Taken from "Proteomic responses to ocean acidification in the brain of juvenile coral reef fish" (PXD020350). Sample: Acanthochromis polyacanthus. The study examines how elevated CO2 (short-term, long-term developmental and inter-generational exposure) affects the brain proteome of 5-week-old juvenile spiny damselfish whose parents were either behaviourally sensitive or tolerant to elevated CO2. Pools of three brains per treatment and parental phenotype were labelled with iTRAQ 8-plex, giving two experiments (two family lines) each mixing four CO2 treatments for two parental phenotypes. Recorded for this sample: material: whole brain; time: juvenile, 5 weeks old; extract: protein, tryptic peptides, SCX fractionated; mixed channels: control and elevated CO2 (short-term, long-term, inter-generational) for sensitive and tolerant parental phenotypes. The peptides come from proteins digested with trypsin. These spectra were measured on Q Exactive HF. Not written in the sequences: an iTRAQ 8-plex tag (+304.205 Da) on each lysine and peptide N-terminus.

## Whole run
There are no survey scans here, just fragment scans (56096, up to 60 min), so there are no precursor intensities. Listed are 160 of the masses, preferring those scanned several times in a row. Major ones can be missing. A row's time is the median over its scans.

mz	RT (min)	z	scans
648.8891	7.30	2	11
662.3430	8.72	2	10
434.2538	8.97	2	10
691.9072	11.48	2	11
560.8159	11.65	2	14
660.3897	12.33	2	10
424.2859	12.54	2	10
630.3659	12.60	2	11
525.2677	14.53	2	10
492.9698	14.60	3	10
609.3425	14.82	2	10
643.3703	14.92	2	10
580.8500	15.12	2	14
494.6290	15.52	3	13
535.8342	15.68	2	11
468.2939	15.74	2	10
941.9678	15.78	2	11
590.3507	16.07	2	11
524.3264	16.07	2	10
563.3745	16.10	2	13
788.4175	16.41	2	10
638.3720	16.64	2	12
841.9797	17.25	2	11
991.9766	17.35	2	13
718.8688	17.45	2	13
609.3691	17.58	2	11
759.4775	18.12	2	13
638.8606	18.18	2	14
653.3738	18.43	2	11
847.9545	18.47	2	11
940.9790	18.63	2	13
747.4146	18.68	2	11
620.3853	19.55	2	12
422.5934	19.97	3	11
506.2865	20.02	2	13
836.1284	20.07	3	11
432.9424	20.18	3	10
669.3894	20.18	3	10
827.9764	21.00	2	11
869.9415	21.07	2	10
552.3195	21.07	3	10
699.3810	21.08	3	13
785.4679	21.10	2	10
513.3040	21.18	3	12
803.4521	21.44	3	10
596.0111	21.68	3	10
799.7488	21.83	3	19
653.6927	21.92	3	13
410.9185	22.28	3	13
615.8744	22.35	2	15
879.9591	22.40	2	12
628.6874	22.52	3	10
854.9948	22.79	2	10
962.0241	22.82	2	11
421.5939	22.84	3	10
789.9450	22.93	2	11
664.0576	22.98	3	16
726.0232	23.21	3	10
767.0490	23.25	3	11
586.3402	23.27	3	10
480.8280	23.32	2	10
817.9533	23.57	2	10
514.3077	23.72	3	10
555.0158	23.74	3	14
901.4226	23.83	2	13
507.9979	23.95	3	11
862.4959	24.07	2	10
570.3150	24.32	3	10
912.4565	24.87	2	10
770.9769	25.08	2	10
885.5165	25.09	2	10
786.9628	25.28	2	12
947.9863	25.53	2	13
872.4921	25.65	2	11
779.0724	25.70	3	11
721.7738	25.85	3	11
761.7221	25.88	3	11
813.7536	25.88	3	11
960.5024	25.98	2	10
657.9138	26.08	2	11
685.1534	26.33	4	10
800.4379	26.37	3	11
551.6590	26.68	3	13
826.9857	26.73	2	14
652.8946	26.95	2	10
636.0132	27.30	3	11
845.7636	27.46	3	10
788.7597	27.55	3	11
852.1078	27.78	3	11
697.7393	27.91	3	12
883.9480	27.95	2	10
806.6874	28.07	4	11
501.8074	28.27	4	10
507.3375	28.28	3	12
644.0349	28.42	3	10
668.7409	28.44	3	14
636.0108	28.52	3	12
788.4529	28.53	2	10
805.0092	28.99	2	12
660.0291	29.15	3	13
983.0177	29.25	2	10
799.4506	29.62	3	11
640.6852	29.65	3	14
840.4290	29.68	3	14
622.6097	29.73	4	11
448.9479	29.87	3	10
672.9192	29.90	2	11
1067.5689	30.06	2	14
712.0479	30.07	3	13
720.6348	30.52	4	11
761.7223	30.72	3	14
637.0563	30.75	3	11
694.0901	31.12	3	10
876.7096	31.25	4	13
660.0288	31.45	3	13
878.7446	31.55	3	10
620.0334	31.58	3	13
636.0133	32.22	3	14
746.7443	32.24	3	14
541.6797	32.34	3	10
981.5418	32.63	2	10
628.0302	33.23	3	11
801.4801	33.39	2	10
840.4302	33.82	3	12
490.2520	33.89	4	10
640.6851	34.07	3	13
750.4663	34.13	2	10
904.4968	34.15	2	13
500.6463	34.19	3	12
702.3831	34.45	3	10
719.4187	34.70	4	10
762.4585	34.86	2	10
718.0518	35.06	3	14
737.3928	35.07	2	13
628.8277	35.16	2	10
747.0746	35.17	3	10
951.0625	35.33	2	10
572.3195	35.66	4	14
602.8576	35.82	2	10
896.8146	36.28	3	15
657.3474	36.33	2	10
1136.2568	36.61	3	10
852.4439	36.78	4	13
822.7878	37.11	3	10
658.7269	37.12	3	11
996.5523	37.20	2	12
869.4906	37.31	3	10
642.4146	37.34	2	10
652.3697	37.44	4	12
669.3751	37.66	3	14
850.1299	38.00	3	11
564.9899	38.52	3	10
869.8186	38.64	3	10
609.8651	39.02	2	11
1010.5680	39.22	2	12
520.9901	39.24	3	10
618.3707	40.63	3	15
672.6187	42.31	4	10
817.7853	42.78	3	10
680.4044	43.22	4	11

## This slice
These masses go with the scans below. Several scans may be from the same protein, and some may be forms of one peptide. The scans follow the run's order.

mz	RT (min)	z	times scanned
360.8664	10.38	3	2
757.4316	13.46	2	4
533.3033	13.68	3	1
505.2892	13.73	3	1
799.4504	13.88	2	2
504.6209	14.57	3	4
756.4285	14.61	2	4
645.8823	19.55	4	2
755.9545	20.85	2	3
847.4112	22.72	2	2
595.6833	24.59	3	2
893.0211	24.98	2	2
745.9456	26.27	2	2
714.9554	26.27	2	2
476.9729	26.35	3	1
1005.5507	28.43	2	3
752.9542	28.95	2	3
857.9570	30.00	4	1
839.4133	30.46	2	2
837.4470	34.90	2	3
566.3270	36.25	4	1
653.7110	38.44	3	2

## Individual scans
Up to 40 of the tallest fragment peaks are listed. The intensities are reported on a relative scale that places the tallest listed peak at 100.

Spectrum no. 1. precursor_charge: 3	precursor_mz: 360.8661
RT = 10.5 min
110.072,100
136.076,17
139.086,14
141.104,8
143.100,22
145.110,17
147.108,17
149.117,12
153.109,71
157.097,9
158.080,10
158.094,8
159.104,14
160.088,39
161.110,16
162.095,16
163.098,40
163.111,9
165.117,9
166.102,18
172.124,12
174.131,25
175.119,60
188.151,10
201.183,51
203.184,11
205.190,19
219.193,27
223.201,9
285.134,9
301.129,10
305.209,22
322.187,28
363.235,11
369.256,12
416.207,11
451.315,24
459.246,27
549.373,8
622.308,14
Potential peptides: no reliable match

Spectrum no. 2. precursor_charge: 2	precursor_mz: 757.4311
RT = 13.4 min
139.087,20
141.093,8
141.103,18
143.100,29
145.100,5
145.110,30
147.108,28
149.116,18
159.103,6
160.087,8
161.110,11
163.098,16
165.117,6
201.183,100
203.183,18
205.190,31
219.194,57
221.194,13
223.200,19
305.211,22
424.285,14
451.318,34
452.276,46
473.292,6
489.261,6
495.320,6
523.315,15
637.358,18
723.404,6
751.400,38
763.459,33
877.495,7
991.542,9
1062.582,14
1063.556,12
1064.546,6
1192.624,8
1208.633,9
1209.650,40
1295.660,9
Potential peptides:
1) FANNPSQK - 99%
Source protein: ELAV-like protein (A0A3Q1FH11)
What each peak is: 305.21 [tag ion]; 424.29 [a1+]; 451.32 [y1+]; 452.28 [b1+]; 495.32 [a2+]; 523.32 [b2+]; 637.36 [b3+]; 723.40 [a4+]; 751.40 [b4+]; 763.46 [y4+]; 877.50 [y5+]; 991.54 [y6+]; 1062.58 [y7+]; 1063.56 [b7+]

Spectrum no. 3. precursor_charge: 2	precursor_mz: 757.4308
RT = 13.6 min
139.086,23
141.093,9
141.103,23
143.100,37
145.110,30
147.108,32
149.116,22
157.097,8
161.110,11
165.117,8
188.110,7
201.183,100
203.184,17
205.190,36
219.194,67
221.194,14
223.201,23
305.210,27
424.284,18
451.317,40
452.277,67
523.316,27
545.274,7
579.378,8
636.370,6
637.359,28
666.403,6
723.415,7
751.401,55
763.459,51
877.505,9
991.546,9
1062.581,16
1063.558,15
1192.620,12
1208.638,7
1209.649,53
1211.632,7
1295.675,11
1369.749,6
The same precursor as scan 2 and at about the same time. Shared peaks include scan 2's b2+, b3+, b4+, y1+, y4+, y5+, y6+ and y7+.
Potential peptides:
1) FANNPSQK - 99%
Source protein: ELAV-like protein (A0A3Q1FH11)
What each peak is: 305.21 [tag ion]; 424.28 [a1+]; 451.32 [y1+]; 452.28 [b1+]; 523.32 [b2+]; 579.38 [y2+]; 637.36 [b3+]; 666.40 [y3+]; 751.40 [b4+]; 763.46 [y4+]; 877.51 [y5+]; 991.55 [y6+]; 1062.58 [y7+]

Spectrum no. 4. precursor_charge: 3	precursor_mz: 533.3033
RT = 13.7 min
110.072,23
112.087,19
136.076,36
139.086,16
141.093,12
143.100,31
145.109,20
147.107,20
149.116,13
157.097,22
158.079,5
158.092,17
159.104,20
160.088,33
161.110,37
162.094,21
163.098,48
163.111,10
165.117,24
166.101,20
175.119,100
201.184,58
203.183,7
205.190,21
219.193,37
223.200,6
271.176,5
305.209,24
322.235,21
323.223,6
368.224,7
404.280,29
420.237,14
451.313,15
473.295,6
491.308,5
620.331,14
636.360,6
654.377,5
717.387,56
Potential peptides:
1) VSYARPSSASIR - 99%
Source protein: ELAV-like protein (A0A3Q1FH11)
What each peak is: 112.09 [immonium R-NH3]; 136.08 [immonium Y]; 158.09 [y1-NH3+]; 175.12 [y1+]; 271.18 [y2-NH3+]; 305.21 [tag ion]; 404.28 [b1+]; 473.30 [b2-H2O+]; 491.31 [b2+]; 620.33 [y6+]; 636.36 [b3-H2O+]; 654.38 [b3+]; 717.39 [y7+]

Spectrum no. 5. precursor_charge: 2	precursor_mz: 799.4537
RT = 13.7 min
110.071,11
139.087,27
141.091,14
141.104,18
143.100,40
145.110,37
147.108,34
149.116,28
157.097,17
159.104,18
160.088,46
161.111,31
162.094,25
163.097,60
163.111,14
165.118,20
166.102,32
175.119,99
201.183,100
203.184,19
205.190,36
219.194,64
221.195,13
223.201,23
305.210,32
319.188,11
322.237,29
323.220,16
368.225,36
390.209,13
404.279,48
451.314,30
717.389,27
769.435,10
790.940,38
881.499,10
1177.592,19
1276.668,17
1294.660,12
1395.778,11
Same neutral mass as scan 4, at another charge and at about the same time. The peaks in common include that scan's b1+, y1+ and y7+.
Potential peptides:
1) VSYARPSSASIR - 90%
Source protein: ELAV-like protein (A0A3Q1FH11)
What each peak is: 175.12 [y1+]; 305.21 [tag ion]; 404.28 [b1+]; 717.39 [y7+]; 790.94 [parent-NH3++]; 881.50 [b5+]; 1177.59 [y11-NH3+]

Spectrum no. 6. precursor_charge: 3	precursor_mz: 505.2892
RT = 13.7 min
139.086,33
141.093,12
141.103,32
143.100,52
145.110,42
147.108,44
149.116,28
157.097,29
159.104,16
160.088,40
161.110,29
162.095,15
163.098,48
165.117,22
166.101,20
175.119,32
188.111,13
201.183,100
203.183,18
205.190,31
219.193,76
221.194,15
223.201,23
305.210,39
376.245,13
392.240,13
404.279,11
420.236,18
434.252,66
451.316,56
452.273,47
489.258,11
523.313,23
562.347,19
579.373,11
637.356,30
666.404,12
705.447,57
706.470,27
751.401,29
The same neutral mass as scan 3, in a different charge state and at about the same time. Shared peaks include scan 3's b1+, b2+, b3+, b4+, y1+, y2+ and y3+.
Potential peptides:
1) FANNPSQK - 99%
Source protein: ELAV-like protein (A0A3Q1FH11)
What each peak is: 305.21 [tag ion]; 451.32 [y1+]; 452.27 [b1+]; 523.31 [b2+]; 562.35 [y2-NH3+]; 579.37 [y2+]; 637.36 [b3+]; 666.40 [y3+]; 751.40 [b4+]

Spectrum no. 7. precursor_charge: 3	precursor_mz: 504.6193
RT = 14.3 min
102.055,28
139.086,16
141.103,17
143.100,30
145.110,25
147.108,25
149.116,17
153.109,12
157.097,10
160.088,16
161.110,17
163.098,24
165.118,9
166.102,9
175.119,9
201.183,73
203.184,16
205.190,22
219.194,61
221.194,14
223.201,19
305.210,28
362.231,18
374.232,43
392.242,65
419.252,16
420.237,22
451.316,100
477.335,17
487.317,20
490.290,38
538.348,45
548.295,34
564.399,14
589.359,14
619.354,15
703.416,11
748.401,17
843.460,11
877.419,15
Potential peptides:
1) NEAEEAIK - 99%
Source protein: a variant or close relative of ELAV-like protein (A0A3Q1FH11)
What each peak is: 102.06 [immonium E]; 305.21 [tag ion]; 374.23 [y4-NH3++]; 419.25 [b1+]; 451.32 [y1+]; 548.30 [b2+]; 564.40 [y2+]; 877.42 [b5+]

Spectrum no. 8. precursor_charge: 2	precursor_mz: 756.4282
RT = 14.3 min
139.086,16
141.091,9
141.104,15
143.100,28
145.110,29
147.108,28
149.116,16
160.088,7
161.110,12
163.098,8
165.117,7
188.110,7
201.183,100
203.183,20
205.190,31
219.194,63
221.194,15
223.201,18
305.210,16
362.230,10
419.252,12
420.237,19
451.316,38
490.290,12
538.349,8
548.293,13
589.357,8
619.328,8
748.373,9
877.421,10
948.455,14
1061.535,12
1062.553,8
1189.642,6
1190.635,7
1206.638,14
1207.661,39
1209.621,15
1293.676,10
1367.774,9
Same neutral mass as scan 7, in a different charge state and at about the same time. Shared peaks include that scan's b1+, b2+, b5+ and y1+.
Potential peptides:
1) NEAEEAIK - 99%
Source protein: a variant or close relative of ELAV-like protein (A0A3Q1FH11)
What each peak is: 305.21 [tag ion]; 419.25 [b1+]; 451.32 [y1+]; 548.29 [b2+]; 619.33 [b3+]; 748.37 [b4+]; 877.42 [b5+]; 948.46 [b6+]; 1061.54 [b7+]

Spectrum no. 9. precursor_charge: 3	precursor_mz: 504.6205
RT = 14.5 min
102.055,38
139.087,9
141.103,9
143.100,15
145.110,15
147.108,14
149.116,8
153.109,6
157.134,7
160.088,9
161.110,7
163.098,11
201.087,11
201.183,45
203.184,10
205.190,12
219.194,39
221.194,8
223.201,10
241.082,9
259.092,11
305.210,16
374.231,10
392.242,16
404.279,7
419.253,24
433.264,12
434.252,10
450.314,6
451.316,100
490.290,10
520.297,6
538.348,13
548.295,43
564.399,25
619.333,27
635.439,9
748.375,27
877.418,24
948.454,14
Same neutral mass as scan 8, in a different charge state and at about the same time. Shared peaks include scan 8's b1+, b2+, b3+, b4+, b5+, b6+ and y1+.
Potential peptides:
1) NEAEEAIK - 99%
Source protein: a variant or close relative of ELAV-like protein (A0A3Q1FH11)
What each peak is: 102.06 [immonium E]; 201.09 [int. EA]; 241.08 [int. EE-H2O]; 259.09 [int. EE]; 305.21 [tag ion]; 374.23 [y4-NH3++]; 419.25 [b1+]; 451.32 [y1+]; 520.30 [a2+]; 548.30 [b2+]; 564.40 [y2+]; 619.33 [b3+]; 635.44 [y3+]; 748.38 [b4+]; 877.42 [b5+]; 948.45 [b6+]

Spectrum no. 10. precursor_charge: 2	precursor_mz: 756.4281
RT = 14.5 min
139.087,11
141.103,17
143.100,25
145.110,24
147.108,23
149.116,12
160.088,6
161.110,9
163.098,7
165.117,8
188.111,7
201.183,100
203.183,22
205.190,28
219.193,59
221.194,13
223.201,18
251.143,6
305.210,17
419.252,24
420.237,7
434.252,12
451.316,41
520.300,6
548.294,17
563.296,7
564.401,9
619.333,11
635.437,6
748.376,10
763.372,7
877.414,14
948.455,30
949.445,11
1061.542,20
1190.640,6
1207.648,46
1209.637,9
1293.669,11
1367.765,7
The same precursor as scan 8 and at about the same time. Shared peaks include that scan's b1+, b2+, b3+, b4+, b5+, b6+, b7+ and y1+.
Potential peptides:
1) NEAEEAIK - 99%
Source protein: a variant or close relative of ELAV-like protein (A0A3Q1FH11)
What each peak is: 305.21 [tag ion]; 419.25 [b1+]; 451.32 [y1+]; 520.30 [a2+]; 548.29 [b2+]; 564.40 [y2+]; 619.33 [b3+]; 635.44 [y3+]; 748.38 [b4+]; 877.41 [b5+]; 948.46 [b6+]; 1061.54 [b7+]

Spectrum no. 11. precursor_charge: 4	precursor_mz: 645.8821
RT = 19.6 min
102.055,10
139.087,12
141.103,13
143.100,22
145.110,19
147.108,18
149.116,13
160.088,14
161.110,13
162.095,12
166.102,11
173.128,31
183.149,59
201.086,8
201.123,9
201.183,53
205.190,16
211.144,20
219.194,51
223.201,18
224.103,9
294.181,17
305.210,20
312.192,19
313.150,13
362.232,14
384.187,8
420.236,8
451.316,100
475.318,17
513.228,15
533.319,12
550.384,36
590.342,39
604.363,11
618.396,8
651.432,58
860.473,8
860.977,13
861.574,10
Potential peptides:
1) GLN[Deamidated]GQKPSGAAEPITVK - 99%
Source protein: ELAV-like protein (A0A3Q1FH11)
What each peak is: 102.06 [immonium E]; 294.18 [int. PIT-H2O]; 305.21 [tag ion]; 312.19 [int. PIT]; 313.15 [int. PSGA]; 362.23 [b1+]; 384.19 [int. PSGAA]; 451.32 [y1+]; 475.32 [b2+]; 513.23 [int. PSGAAE]; 550.38 [y2+]; 590.34 [b3+]; 604.36 [b6++]; 651.43 [y3+]; 860.47 [b12++]; 860.98 [b12++ iso1]; 861.57 [y5+]

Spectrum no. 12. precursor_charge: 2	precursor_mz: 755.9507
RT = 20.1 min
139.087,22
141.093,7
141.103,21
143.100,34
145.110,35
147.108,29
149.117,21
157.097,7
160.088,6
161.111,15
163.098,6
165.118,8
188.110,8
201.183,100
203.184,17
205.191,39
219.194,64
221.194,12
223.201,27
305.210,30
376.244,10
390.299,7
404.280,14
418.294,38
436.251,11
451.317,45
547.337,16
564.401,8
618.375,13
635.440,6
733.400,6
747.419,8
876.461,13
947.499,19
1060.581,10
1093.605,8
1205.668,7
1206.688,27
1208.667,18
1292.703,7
Potential peptides:
1) IEAEEAIK - 99%
Source protein: ELAV-like protein (A0A3Q1FH11)
What each peak is: 305.21 [tag ion]; 390.30 [a1+]; 418.29 [b1+]; 451.32 [y1+]; 547.34 [b2+]; 564.40 [y2+]; 618.38 [b3+]; 635.44 [y3+]; 747.42 [b4+]; 876.46 [b5+]; 947.50 [b6+]; 1060.58 [b7+]; 1093.61 [y7+]

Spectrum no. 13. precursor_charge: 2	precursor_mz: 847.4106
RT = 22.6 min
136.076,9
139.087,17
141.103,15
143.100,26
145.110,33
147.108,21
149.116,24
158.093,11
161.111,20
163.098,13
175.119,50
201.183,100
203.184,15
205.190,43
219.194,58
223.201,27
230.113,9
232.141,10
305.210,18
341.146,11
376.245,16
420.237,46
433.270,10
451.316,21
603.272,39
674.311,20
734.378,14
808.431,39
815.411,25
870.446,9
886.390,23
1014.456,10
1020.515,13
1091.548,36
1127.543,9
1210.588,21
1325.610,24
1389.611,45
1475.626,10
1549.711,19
Potential peptides:
1) DM[Oxidation]EQLFSQYGR - 90%
Source protein: a variant or close relative of ELAV-like protein (A0A3Q1FH11)
What each peak is: 136.08 [immonium Y]; 158.09 [y1-NH3+]; 175.12 [y1+]; 232.14 [y2+]; 305.21 [tag ion]; 420.24 [b1+]; 815.41 [parent-CH4SO++]; 870.45 [y7+]; 1127.54 [y9+]; 1210.59 [y10-CH4SO+]

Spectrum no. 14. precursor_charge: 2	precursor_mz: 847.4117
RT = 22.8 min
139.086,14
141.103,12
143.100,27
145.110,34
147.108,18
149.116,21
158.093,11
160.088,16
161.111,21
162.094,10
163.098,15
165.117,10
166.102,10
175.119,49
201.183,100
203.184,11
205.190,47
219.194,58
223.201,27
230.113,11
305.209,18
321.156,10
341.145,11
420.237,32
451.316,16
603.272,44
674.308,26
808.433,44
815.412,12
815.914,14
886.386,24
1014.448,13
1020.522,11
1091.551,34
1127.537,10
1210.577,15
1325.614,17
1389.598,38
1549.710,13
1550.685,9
Same precursor as scan 13 and at about the same time. Recurring here: scan 13's b1+, y1+ and y9+.
Potential peptides:
1) DM[Oxidation]EQLFSQYGR - 70%
2) M[Oxidation]DMRDHRQER - 10%
The evidence is split between these peptides.
Source protein: a variant or close relative of ELAV-like protein (A0A3Q1FH11), if the peptide is right
What each peak is, assuming the first: 158.09 [y1-NH3+]; 175.12 [y1+]; 420.24 [b1+]; 815.41 [parent-CH4SO++]; 815.91 [parent-CH4SO++ iso1]; 1127.54 [y9+]

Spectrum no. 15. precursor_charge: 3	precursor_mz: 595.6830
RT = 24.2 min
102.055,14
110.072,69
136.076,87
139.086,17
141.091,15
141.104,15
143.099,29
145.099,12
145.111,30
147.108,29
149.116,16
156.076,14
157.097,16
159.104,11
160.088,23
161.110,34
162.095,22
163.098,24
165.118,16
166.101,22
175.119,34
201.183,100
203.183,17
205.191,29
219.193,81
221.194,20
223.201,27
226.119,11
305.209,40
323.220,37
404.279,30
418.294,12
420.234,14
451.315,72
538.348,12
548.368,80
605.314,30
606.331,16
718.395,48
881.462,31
Potential peptides:
1) DANLYVSGLPK - 99%
Source protein: ELAV-like protein (A0A3Q1FH11)
What each peak is: 136.08 [immonium Y]; 305.21 [tag ion]; 420.23 [b1+]; 451.32 [y1+]; 548.37 [y2+]; 605.31 [b3+]; 718.40 [b4+]; 881.46 [b5+]

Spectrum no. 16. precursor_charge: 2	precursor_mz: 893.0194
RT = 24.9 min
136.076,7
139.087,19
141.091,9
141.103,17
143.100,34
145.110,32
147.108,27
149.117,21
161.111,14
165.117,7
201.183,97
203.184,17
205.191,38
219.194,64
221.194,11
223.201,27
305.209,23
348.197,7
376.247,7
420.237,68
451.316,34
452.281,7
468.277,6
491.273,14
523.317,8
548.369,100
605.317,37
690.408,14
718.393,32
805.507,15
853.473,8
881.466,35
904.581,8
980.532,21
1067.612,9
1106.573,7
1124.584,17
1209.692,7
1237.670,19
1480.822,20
The same neutral mass as scan 15, at another charge. The peaks in common include scan 15's b1+, b3+, b5+, y1+ and y2+.
Potential peptides:
1) DANLYVSGLPK - 99%
Source protein: ELAV-like protein (A0A3Q1FH11)
What each peak is: 136.08 [immonium Y]; 305.21 [tag ion]; 420.24 [b1+]; 451.32 [y1+]; 491.27 [b2+]; 548.37 [y2+]; 605.32 [b3+]; 805.51 [y5+]; 853.47 [a5+]; 881.47 [b5+]; 904.58 [y6+]; 980.53 [b6+]; 1106.57 [b8-H2O+]; 1124.58 [b8+]; 1237.67 [b9+]

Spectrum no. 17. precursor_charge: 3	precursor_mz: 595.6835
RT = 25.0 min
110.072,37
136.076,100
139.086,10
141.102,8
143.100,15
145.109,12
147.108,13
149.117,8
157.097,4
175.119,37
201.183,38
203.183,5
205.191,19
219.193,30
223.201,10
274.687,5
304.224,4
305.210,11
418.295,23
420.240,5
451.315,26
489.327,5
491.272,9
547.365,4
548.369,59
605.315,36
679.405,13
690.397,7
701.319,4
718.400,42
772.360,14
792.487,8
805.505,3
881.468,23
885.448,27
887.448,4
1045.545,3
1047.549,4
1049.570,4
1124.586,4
The same precursor as scan 15. Recurring here: scan 15's b1+, b3+, b4+, b5+, y1+ and y2+.
Potential peptides:
1) DANLYVSGLPK - 99%
Source protein: ELAV-like protein (A0A3Q1FH11)
What each peak is: 136.08 [immonium Y]; 274.69 [y2++]; 305.21 [tag ion]; 420.24 [b1+]; 451.32 [y1+]; 491.27 [b2+]; 548.37 [y2+]; 605.32 [b3+]; 718.40 [b4+]; 805.51 [y5+]; 881.47 [b5+]; 1049.57 [b7-H2O+]; 1124.59 [b8+]

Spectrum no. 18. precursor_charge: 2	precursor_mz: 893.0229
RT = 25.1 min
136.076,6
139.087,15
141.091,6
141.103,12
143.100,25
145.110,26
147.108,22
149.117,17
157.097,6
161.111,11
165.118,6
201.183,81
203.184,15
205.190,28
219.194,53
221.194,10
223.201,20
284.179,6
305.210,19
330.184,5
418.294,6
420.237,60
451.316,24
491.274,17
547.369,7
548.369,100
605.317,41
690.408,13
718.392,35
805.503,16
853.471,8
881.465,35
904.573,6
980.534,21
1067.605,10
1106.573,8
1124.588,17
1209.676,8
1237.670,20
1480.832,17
Same neutral mass as scan 17, in a different charge state and at about the same time. The peaks in common include that scan's b2+, b3+, b4+, b5+, b8+, y1+, y2+ and y5+.
Potential peptides:
1) DANLYVSGLPK - 99%
Source protein: ELAV-like protein (A0A3Q1FH11)
What each peak is: 136.08 [immonium Y]; 305.21 [tag ion]; 420.24 [b1+]; 451.32 [y1+]; 491.27 [b2+]; 548.37 [y2+]; 605.32 [b3+]; 690.41 [a4+]; 718.39 [b4+]; 805.50 [y5+]; 853.47 [a5+]; 881.47 [b5+]; 904.57 [y6+]; 980.53 [b6+]; 1106.57 [b8-H2O+]; 1124.59 [b8+]; 1209.68 [a9+]; 1237.67 [b9+]

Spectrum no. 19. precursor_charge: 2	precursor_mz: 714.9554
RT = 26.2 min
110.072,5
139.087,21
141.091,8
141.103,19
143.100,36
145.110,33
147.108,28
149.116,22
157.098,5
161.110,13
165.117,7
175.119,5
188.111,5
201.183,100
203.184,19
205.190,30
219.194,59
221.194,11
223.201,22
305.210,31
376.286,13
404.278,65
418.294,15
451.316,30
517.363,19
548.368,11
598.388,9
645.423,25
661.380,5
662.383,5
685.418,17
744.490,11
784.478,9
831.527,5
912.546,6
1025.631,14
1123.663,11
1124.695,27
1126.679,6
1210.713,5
Potential peptides:
1) VLQVSFK - 99%
Source protein: ELAV-like protein (A0A3Q1FH11)
What each peak is: 305.21 [tag ion]; 376.29 [a1+]; 404.28 [b1+]; 451.32 [y1+]; 517.36 [b2+]; 598.39 [y2+]; 645.42 [b3+]; 685.42 [y3+]; 744.49 [b4+]; 784.48 [y4+]; 831.53 [b5+]; 912.55 [y5+]; 1025.63 [y6+]

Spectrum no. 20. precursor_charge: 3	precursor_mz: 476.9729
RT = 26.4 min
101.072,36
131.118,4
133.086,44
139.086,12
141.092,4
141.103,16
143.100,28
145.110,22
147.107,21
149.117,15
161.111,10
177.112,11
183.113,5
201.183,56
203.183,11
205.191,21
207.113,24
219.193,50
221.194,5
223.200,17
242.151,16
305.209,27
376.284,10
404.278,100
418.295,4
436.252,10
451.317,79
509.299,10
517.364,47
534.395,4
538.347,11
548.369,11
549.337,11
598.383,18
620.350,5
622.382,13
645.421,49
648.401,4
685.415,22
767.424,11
Same neutral mass as scan 19, in a different charge state and at about the same time. Recurring here: scan 19's b1+, b2+, b3+, y1+, y2+ and y3+.
Potential peptides:
1) VLQVSFK - 99%
Source protein: ELAV-like protein (A0A3Q1FH11)
What each peak is: 101.07 [immonium Q]; 305.21 [tag ion]; 376.28 [a1+]; 404.28 [b1+]; 451.32 [y1+]; 517.36 [b2+]; 598.38 [y2+]; 645.42 [b3+]; 685.42 [y3+]

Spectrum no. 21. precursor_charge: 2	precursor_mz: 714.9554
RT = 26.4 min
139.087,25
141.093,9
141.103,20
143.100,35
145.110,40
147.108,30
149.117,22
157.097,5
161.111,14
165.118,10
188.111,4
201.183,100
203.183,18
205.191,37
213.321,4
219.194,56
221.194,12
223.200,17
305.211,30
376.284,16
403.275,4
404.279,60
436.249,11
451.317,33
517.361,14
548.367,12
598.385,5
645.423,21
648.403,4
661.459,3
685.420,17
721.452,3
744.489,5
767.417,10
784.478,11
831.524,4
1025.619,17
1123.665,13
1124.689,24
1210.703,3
The same precursor as scan 19 and at about the same time. Recurring here: that scan's b3+, b4+, b5+, y1+, y2+, y3+, y4+ and y6+.
Potential peptides:
1) VLQVSFK - 99%
Source protein: ELAV-like protein (A0A3Q1FH11)
What each peak is: 305.21 [tag ion]; 376.28 [a1+]; 404.28 [b1+]; 451.32 [y1+]; 517.36 [b2+]; 598.39 [y2+]; 645.42 [b3+]; 685.42 [y3+]; 744.49 [b4+]; 784.48 [y4+]; 831.52 [b5+]; 1025.62 [y6+]

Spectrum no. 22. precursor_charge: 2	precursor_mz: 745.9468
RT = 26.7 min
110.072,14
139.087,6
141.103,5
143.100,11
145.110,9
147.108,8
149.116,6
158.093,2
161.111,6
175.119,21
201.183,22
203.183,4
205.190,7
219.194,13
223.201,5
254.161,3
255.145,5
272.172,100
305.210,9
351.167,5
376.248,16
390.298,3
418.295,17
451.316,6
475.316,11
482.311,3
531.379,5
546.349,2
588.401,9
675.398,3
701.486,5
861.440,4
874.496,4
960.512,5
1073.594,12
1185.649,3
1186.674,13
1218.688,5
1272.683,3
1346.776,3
Potential peptides:
1) ILVDQVTGVSR - 90%
Source protein: a variant or close relative of ELAV-like protein (A0A3Q1FH11)
What each peak is: 158.09 [y1-NH3+]; 175.12 [y1+]; 305.21 [tag ion]; 390.30 [a1+]; 418.30 [b1+]; 531.38 [b2+]; 861.44 [y8+]; 960.51 [y9+]; 1073.59 [y10+]

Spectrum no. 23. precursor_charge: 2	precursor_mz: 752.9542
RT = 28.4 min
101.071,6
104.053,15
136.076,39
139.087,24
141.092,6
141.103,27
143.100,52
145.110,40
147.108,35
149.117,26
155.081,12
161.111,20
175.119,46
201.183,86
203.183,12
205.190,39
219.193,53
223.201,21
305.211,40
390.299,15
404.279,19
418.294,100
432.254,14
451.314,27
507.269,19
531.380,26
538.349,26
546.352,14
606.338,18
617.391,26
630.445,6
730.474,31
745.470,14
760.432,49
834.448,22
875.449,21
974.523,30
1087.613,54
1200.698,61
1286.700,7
Potential peptides:
1) ILVDQVTGISR - 99%
Source protein: a variant or close relative of ELAV-like protein (A0A3Q1FH11)
What each peak is: 101.07 [immonium Q]; 175.12 [y1+]; 305.21 [tag ion]; 390.30 [a1+]; 418.29 [b1+]; 432.25 [y4+]; 531.38 [b2+]; 630.45 [b3+]; 745.47 [b4+]; 760.43 [y7+]; 875.45 [y8+]; 974.52 [y9+]; 1087.61 [y10+]

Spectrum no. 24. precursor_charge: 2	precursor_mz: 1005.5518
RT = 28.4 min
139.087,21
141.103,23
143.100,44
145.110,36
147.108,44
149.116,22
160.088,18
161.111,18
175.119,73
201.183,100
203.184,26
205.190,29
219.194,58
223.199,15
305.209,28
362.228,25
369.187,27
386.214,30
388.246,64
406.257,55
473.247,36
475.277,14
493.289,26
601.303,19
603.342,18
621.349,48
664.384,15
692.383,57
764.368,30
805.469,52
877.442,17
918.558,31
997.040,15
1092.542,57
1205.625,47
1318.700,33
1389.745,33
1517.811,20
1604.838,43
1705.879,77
Potential peptides:
1) TSQALLSQLYQSPNR - 99%
Source protein: ELAV-like protein (A0A3Q1FH11)
What each peak is: 175.12 [y1+]; 305.21 [tag ion]; 369.19 [y3-NH3+]; 386.21 [y3+]; 406.26 [b1+]; 473.25 [y4+]; 475.28 [b2-H2O+]; 493.29 [b2+]; 601.30 [y5+]; 603.34 [b3-H2O+]; 621.35 [b3+]; 692.38 [b4+]; 764.37 [y6+]; 805.47 [b5+]; 877.44 [y7+]; 918.56 [b6+]; 997.04 [parent-NH3++]; 1092.54 [y9+]; 1205.63 [y10+]; 1318.70 [y11+]; 1389.75 [y12+]; 1517.81 [y13+]; 1604.84 [y14+]

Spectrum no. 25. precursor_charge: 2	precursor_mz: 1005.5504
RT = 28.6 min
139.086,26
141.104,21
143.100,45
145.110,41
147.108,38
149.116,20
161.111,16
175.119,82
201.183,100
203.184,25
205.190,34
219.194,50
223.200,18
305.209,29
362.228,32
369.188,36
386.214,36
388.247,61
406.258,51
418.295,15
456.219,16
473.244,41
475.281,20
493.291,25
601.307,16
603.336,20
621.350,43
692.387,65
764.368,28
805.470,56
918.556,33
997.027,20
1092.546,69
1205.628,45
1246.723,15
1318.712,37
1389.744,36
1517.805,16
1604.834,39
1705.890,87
Same precursor as scan 24 and at about the same time. The peaks in common include scan 24's y5+, y6+, y9+, y10+, y11+, y12+, y13+ and y14+.
Potential peptides:
1) TSQALLSQLYQSPNR - 99%
Source protein: ELAV-like protein (A0A3Q1FH11)
What each peak is: 175.12 [y1+]; 305.21 [tag ion]; 369.19 [y3-NH3+]; 386.21 [y3+]; 406.26 [b1+]; 456.22 [y4-NH3+]; 473.24 [y4+]; 475.28 [b2-H2O+]; 493.29 [b2+]; 601.31 [y5+]; 603.34 [b3-H2O+]; 621.35 [b3+]; 692.39 [b4+]; 764.37 [y6+]; 805.47 [b5+]; 918.56 [b6+]; 997.03 [parent-NH3++]; 1092.55 [y9+]; 1205.63 [y10+]; 1246.72 [b9+]; 1318.71 [y11+]; 1389.74 [y12+]; 1517.81 [y13+]; 1604.83 [y14+]

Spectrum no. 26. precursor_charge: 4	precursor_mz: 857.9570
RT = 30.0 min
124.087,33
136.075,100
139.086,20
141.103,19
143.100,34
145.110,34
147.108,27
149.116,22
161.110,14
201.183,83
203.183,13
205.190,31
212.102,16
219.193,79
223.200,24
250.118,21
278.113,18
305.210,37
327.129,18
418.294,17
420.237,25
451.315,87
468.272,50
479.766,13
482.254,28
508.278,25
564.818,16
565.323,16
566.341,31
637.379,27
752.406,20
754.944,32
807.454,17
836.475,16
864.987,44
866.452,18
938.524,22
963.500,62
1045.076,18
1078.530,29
Potential peptides:
1) DKITGQSLGYGFVNYVDPNDADK - 99%
Source protein: a variant or close relative of ELAV-like protein (A0A3Q1FH11)
What each peak is: 136.08 [immonium Y]; 212.10 [int. PN]; 250.12 [int. NY-CO]; 278.11 [int. NY]; 305.21 [tag ion]; 327.13 [int. DPN]; 420.24 [b1+]; 451.32 [y1+]; 482.25 [y6++]; 566.34 [y2+]; 637.38 [y3+]; 752.41 [y4+]; 754.94 [b9++]; 836.48 [b10++]; 864.99 [b11++]; 866.45 [y5+]; 938.52 [b12++]; 963.50 [y6+]; 1045.08 [b14++]; 1078.53 [y7+]

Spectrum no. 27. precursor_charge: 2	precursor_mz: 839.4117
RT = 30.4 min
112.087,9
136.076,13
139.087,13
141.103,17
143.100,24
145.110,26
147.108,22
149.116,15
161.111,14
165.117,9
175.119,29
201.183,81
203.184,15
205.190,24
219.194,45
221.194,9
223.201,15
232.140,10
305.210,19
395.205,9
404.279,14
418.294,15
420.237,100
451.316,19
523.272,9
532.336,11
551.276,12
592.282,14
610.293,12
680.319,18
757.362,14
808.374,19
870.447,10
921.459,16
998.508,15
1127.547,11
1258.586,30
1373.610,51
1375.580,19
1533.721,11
Compared with scan 13, the neutral mass is about 16.00 Da lighter. Shared peaks include that scan's b1+, y1+, y2+, y7+ and y9+.
Potential peptides:
1) DMEQLFSQYGR - 99%
Source protein: a variant or close relative of ELAV-like protein (A0A3Q1FH11)
What each peak is: 112.09 [immonium R-NH3]; 136.08 [immonium Y]; 175.12 [y1+]; 232.14 [y2+]; 305.21 [tag ion]; 395.21 [y3+]; 420.24 [b1+]; 523.27 [y4+]; 551.28 [b2+]; 592.28 [y5-H2O+]; 610.29 [y5+]; 680.32 [b3+]; 757.36 [y6+]; 808.37 [b4+]; 870.45 [y7+]; 921.46 [b5+]; 998.51 [y8+]; 1127.55 [y9+]; 1258.59 [y10+]

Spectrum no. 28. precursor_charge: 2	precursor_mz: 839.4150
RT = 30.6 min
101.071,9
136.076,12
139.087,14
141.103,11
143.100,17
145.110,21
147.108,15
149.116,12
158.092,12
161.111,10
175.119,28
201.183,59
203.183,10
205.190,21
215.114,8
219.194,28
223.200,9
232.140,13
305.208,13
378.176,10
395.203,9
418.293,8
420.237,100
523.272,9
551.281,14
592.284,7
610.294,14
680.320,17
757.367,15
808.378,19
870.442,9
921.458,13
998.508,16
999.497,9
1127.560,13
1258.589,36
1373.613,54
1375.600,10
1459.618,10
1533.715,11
The same precursor as scan 27 and at about the same time. Recurring here: that scan's y3+, y4+, y5+, y6+, y7+, y8+, y9+ and y10+.
Potential peptides:
1) DMEQLFSQYGR - 99%
Source protein: a variant or close relative of ELAV-like protein (A0A3Q1FH11)
What each peak is: 101.07 [immonium Q]; 136.08 [immonium Y]; 158.09 [y1-NH3+]; 175.12 [y1+]; 215.11 [y2-NH3+]; 232.14 [y2+]; 378.18 [y3-NH3+]; 395.20 [y3+]; 420.24 [b1+]; 523.27 [y4+]; 551.28 [b2+]; 592.28 [y5-H2O+]; 610.29 [y5+]; 680.32 [b3+]; 757.37 [y6+]; 808.38 [b4+]; 870.44 [y7+]; 921.46 [b5+]; 998.51 [y8+]; 1127.56 [y9+]; 1258.59 [y10+]

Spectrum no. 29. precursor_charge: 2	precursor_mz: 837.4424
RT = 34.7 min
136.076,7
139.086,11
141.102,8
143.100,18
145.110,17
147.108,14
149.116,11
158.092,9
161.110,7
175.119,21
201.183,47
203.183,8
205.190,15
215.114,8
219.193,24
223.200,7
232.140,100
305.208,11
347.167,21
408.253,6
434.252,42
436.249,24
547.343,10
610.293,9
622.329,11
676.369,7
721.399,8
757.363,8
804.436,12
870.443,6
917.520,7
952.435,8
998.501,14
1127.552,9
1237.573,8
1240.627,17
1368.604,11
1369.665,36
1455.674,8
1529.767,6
Potential peptides:
1) ELEQLFSQYGR - 99%
Source protein: ELAV-like protein (A0A3Q1FH11)
What each peak is: 136.08 [immonium Y]; 158.09 [y1-NH3+]; 175.12 [y1+]; 215.11 [y2-NH3+]; 232.14 [y2+]; 434.25 [b1+]; 547.34 [b2+]; 610.29 [y5+]; 757.36 [y6+]; 804.44 [b4+]; 870.44 [y7+]; 917.52 [b5+]; 998.50 [y8+]; 1127.55 [y9+]; 1240.63 [y10+]

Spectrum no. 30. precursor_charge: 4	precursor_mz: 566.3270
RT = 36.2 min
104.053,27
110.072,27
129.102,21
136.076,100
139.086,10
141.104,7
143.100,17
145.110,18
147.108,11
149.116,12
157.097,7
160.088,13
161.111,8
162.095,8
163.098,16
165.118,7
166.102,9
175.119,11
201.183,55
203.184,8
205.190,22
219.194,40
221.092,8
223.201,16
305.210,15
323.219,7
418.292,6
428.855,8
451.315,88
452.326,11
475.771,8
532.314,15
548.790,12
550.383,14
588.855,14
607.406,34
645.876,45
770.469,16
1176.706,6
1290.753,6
Potential peptides:
1) FRLDNLLNMAYGVK - 99%
Source protein: ELAV-like protein (A0A3Q1FH11)
What each peak is: 104.05 [immonium M]; 129.10 [int. GV-CO]; 136.08 [immonium Y]; 157.10 [int. GV]; 221.09 [int. YG]; 305.21 [tag ion]; 451.32 [y1+]; 475.77 [b5++]; 532.31 [b6++]; 550.38 [y2+]; 588.86 [b7++]; 607.41 [y3+]; 645.88 [b8++]; 770.47 [y4+]; 1176.71 [b7+]; 1290.75 [b8+]

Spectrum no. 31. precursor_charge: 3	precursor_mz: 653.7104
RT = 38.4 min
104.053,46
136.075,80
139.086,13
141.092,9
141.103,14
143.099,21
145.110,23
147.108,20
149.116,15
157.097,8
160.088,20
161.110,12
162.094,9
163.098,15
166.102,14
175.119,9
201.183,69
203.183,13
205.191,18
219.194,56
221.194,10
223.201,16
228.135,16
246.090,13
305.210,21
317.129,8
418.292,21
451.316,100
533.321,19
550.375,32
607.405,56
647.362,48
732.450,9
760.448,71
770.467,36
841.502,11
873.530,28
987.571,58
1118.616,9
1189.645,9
Relative to scan 30, this peptide measures about 303.17 Da lighter. Shared peaks include scan 30's y1+, y3+ and y4+. Shifted by that mass: scan 30's b7+ to 873.53 (b5+ here), b8+ to 987.57 (b6+ here).
Potential peptides:
1) LDNLLNMAYGVK - 99%
Source protein: ELAV-like protein (A0A3Q1FH11)
What each peak is: 104.05 [immonium M]; 136.08 [immonium Y]; 157.10 [int. GV]; 228.14 [int. NL]; 246.09 [int. NM]; 305.21 [tag ion]; 317.13 [int. NMA]; 418.29 [b1+]; 451.32 [y1+]; 533.32 [b2+]; 607.41 [y3+]; 647.36 [b3+]; 732.45 [a4+]; 760.45 [b4+]; 770.47 [y4+]; 841.50 [y5+]; 873.53 [b5+]; 987.57 [b6+]; 1118.62 [b7+]; 1189.65 [b8+]

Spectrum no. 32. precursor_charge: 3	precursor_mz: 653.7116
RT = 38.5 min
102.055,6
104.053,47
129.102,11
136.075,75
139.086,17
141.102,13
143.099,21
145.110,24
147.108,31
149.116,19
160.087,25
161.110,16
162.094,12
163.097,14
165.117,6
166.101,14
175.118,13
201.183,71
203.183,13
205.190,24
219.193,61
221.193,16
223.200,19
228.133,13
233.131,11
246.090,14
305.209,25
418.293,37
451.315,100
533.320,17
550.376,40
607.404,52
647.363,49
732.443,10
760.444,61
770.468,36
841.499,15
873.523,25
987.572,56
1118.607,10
The same precursor as scan 31 and at about the same time. The peaks in common include scan 31's b4+, b5+, b6+, b7+, y1+, y3+, y4+ and y5+.
Potential peptides:
1) LDNLLNMAYGVK - 99%
Source protein: ELAV-like protein (A0A3Q1FH11)
What each peak is: 104.05 [immonium M]; 136.08 [immonium Y]; 228.13 [int. NL]; 246.09 [int. NM]; 305.21 [tag ion]; 418.29 [b1+]; 451.32 [y1+]; 533.32 [b2+]; 550.38 [y2+]; 607.40 [y3+]; 647.36 [b3+]; 760.44 [b4+]; 770.47 [y4+]; 841.50 [y5+]; 873.52 [b5+]; 987.57 [b6+]; 1118.61 [b7+]

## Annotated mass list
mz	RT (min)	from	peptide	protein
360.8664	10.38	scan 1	unassigned	-
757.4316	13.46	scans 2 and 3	FANNPSQK	ELAV-like protein (A0A3Q1FH11)
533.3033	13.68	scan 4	VSYARPSSASIR	ELAV-like protein (A0A3Q1FH11)
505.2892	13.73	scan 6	FANNPSQK	ELAV-like protein (A0A3Q1FH11)
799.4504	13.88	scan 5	VSYARPSSASIR	ELAV-like protein (A0A3Q1FH11)
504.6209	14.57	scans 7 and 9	NEAEEAIK	a variant or close relative of ELAV-like protein (A0A3Q1FH11)
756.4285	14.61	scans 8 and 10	NEAEEAIK	a variant or close relative of ELAV-like protein (A0A3Q1FH11)
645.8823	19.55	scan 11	GLN[Deamidated]GQKPSGAAEPITVK	ELAV-like protein (A0A3Q1FH11)
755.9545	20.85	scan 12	IEAEEAIK	ELAV-like protein (A0A3Q1FH11)
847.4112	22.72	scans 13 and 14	DM[Oxidation]EQLFSQYGR	a variant or close relative of ELAV-like protein (A0A3Q1FH11)
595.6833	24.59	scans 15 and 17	DANLYVSGLPK	ELAV-like protein (A0A3Q1FH11)
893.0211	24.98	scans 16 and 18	DANLYVSGLPK	ELAV-like protein (A0A3Q1FH11)
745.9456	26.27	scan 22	ILVDQVTGVSR	a variant or close relative of ELAV-like protein (A0A3Q1FH11)
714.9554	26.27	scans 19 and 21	VLQVSFK	ELAV-like protein (A0A3Q1FH11)
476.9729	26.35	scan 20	VLQVSFK	ELAV-like protein (A0A3Q1FH11)
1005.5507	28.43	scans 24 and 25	TSQALLSQLYQSPNR	ELAV-like protein (A0A3Q1FH11)
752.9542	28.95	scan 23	ILVDQVTGISR	a variant or close relative of ELAV-like protein (A0A3Q1FH11)
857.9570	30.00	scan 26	DKITGQSLGYGFVNYVDPNDADK	a variant or close relative of ELAV-like protein (A0A3Q1FH11)
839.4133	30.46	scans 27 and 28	DMEQLFSQYGR	a variant or close relative of ELAV-like protein (A0A3Q1FH11)
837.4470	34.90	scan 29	ELEQLFSQYGR	ELAV-like protein (A0A3Q1FH11)
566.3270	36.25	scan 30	FRLDNLLNMAYGVK	ELAV-like protein (A0A3Q1FH11)
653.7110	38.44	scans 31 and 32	LDNLLNMAYGVK	ELAV-like protein (A0A3Q1FH11)

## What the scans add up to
- Scans 2, 3, 4, 5, 6, 7, 8, 9, 10, 11, 12, 13, 15, 16, 17, 18, 19, 20, 21, 22, 23, 24, 25, 26, 27, 28, 29, 30, 31 and 32: 15 peptides of ELAV-like protein (A0A3Q1FH11) or of its close relatives. Scan 14 may belong here too.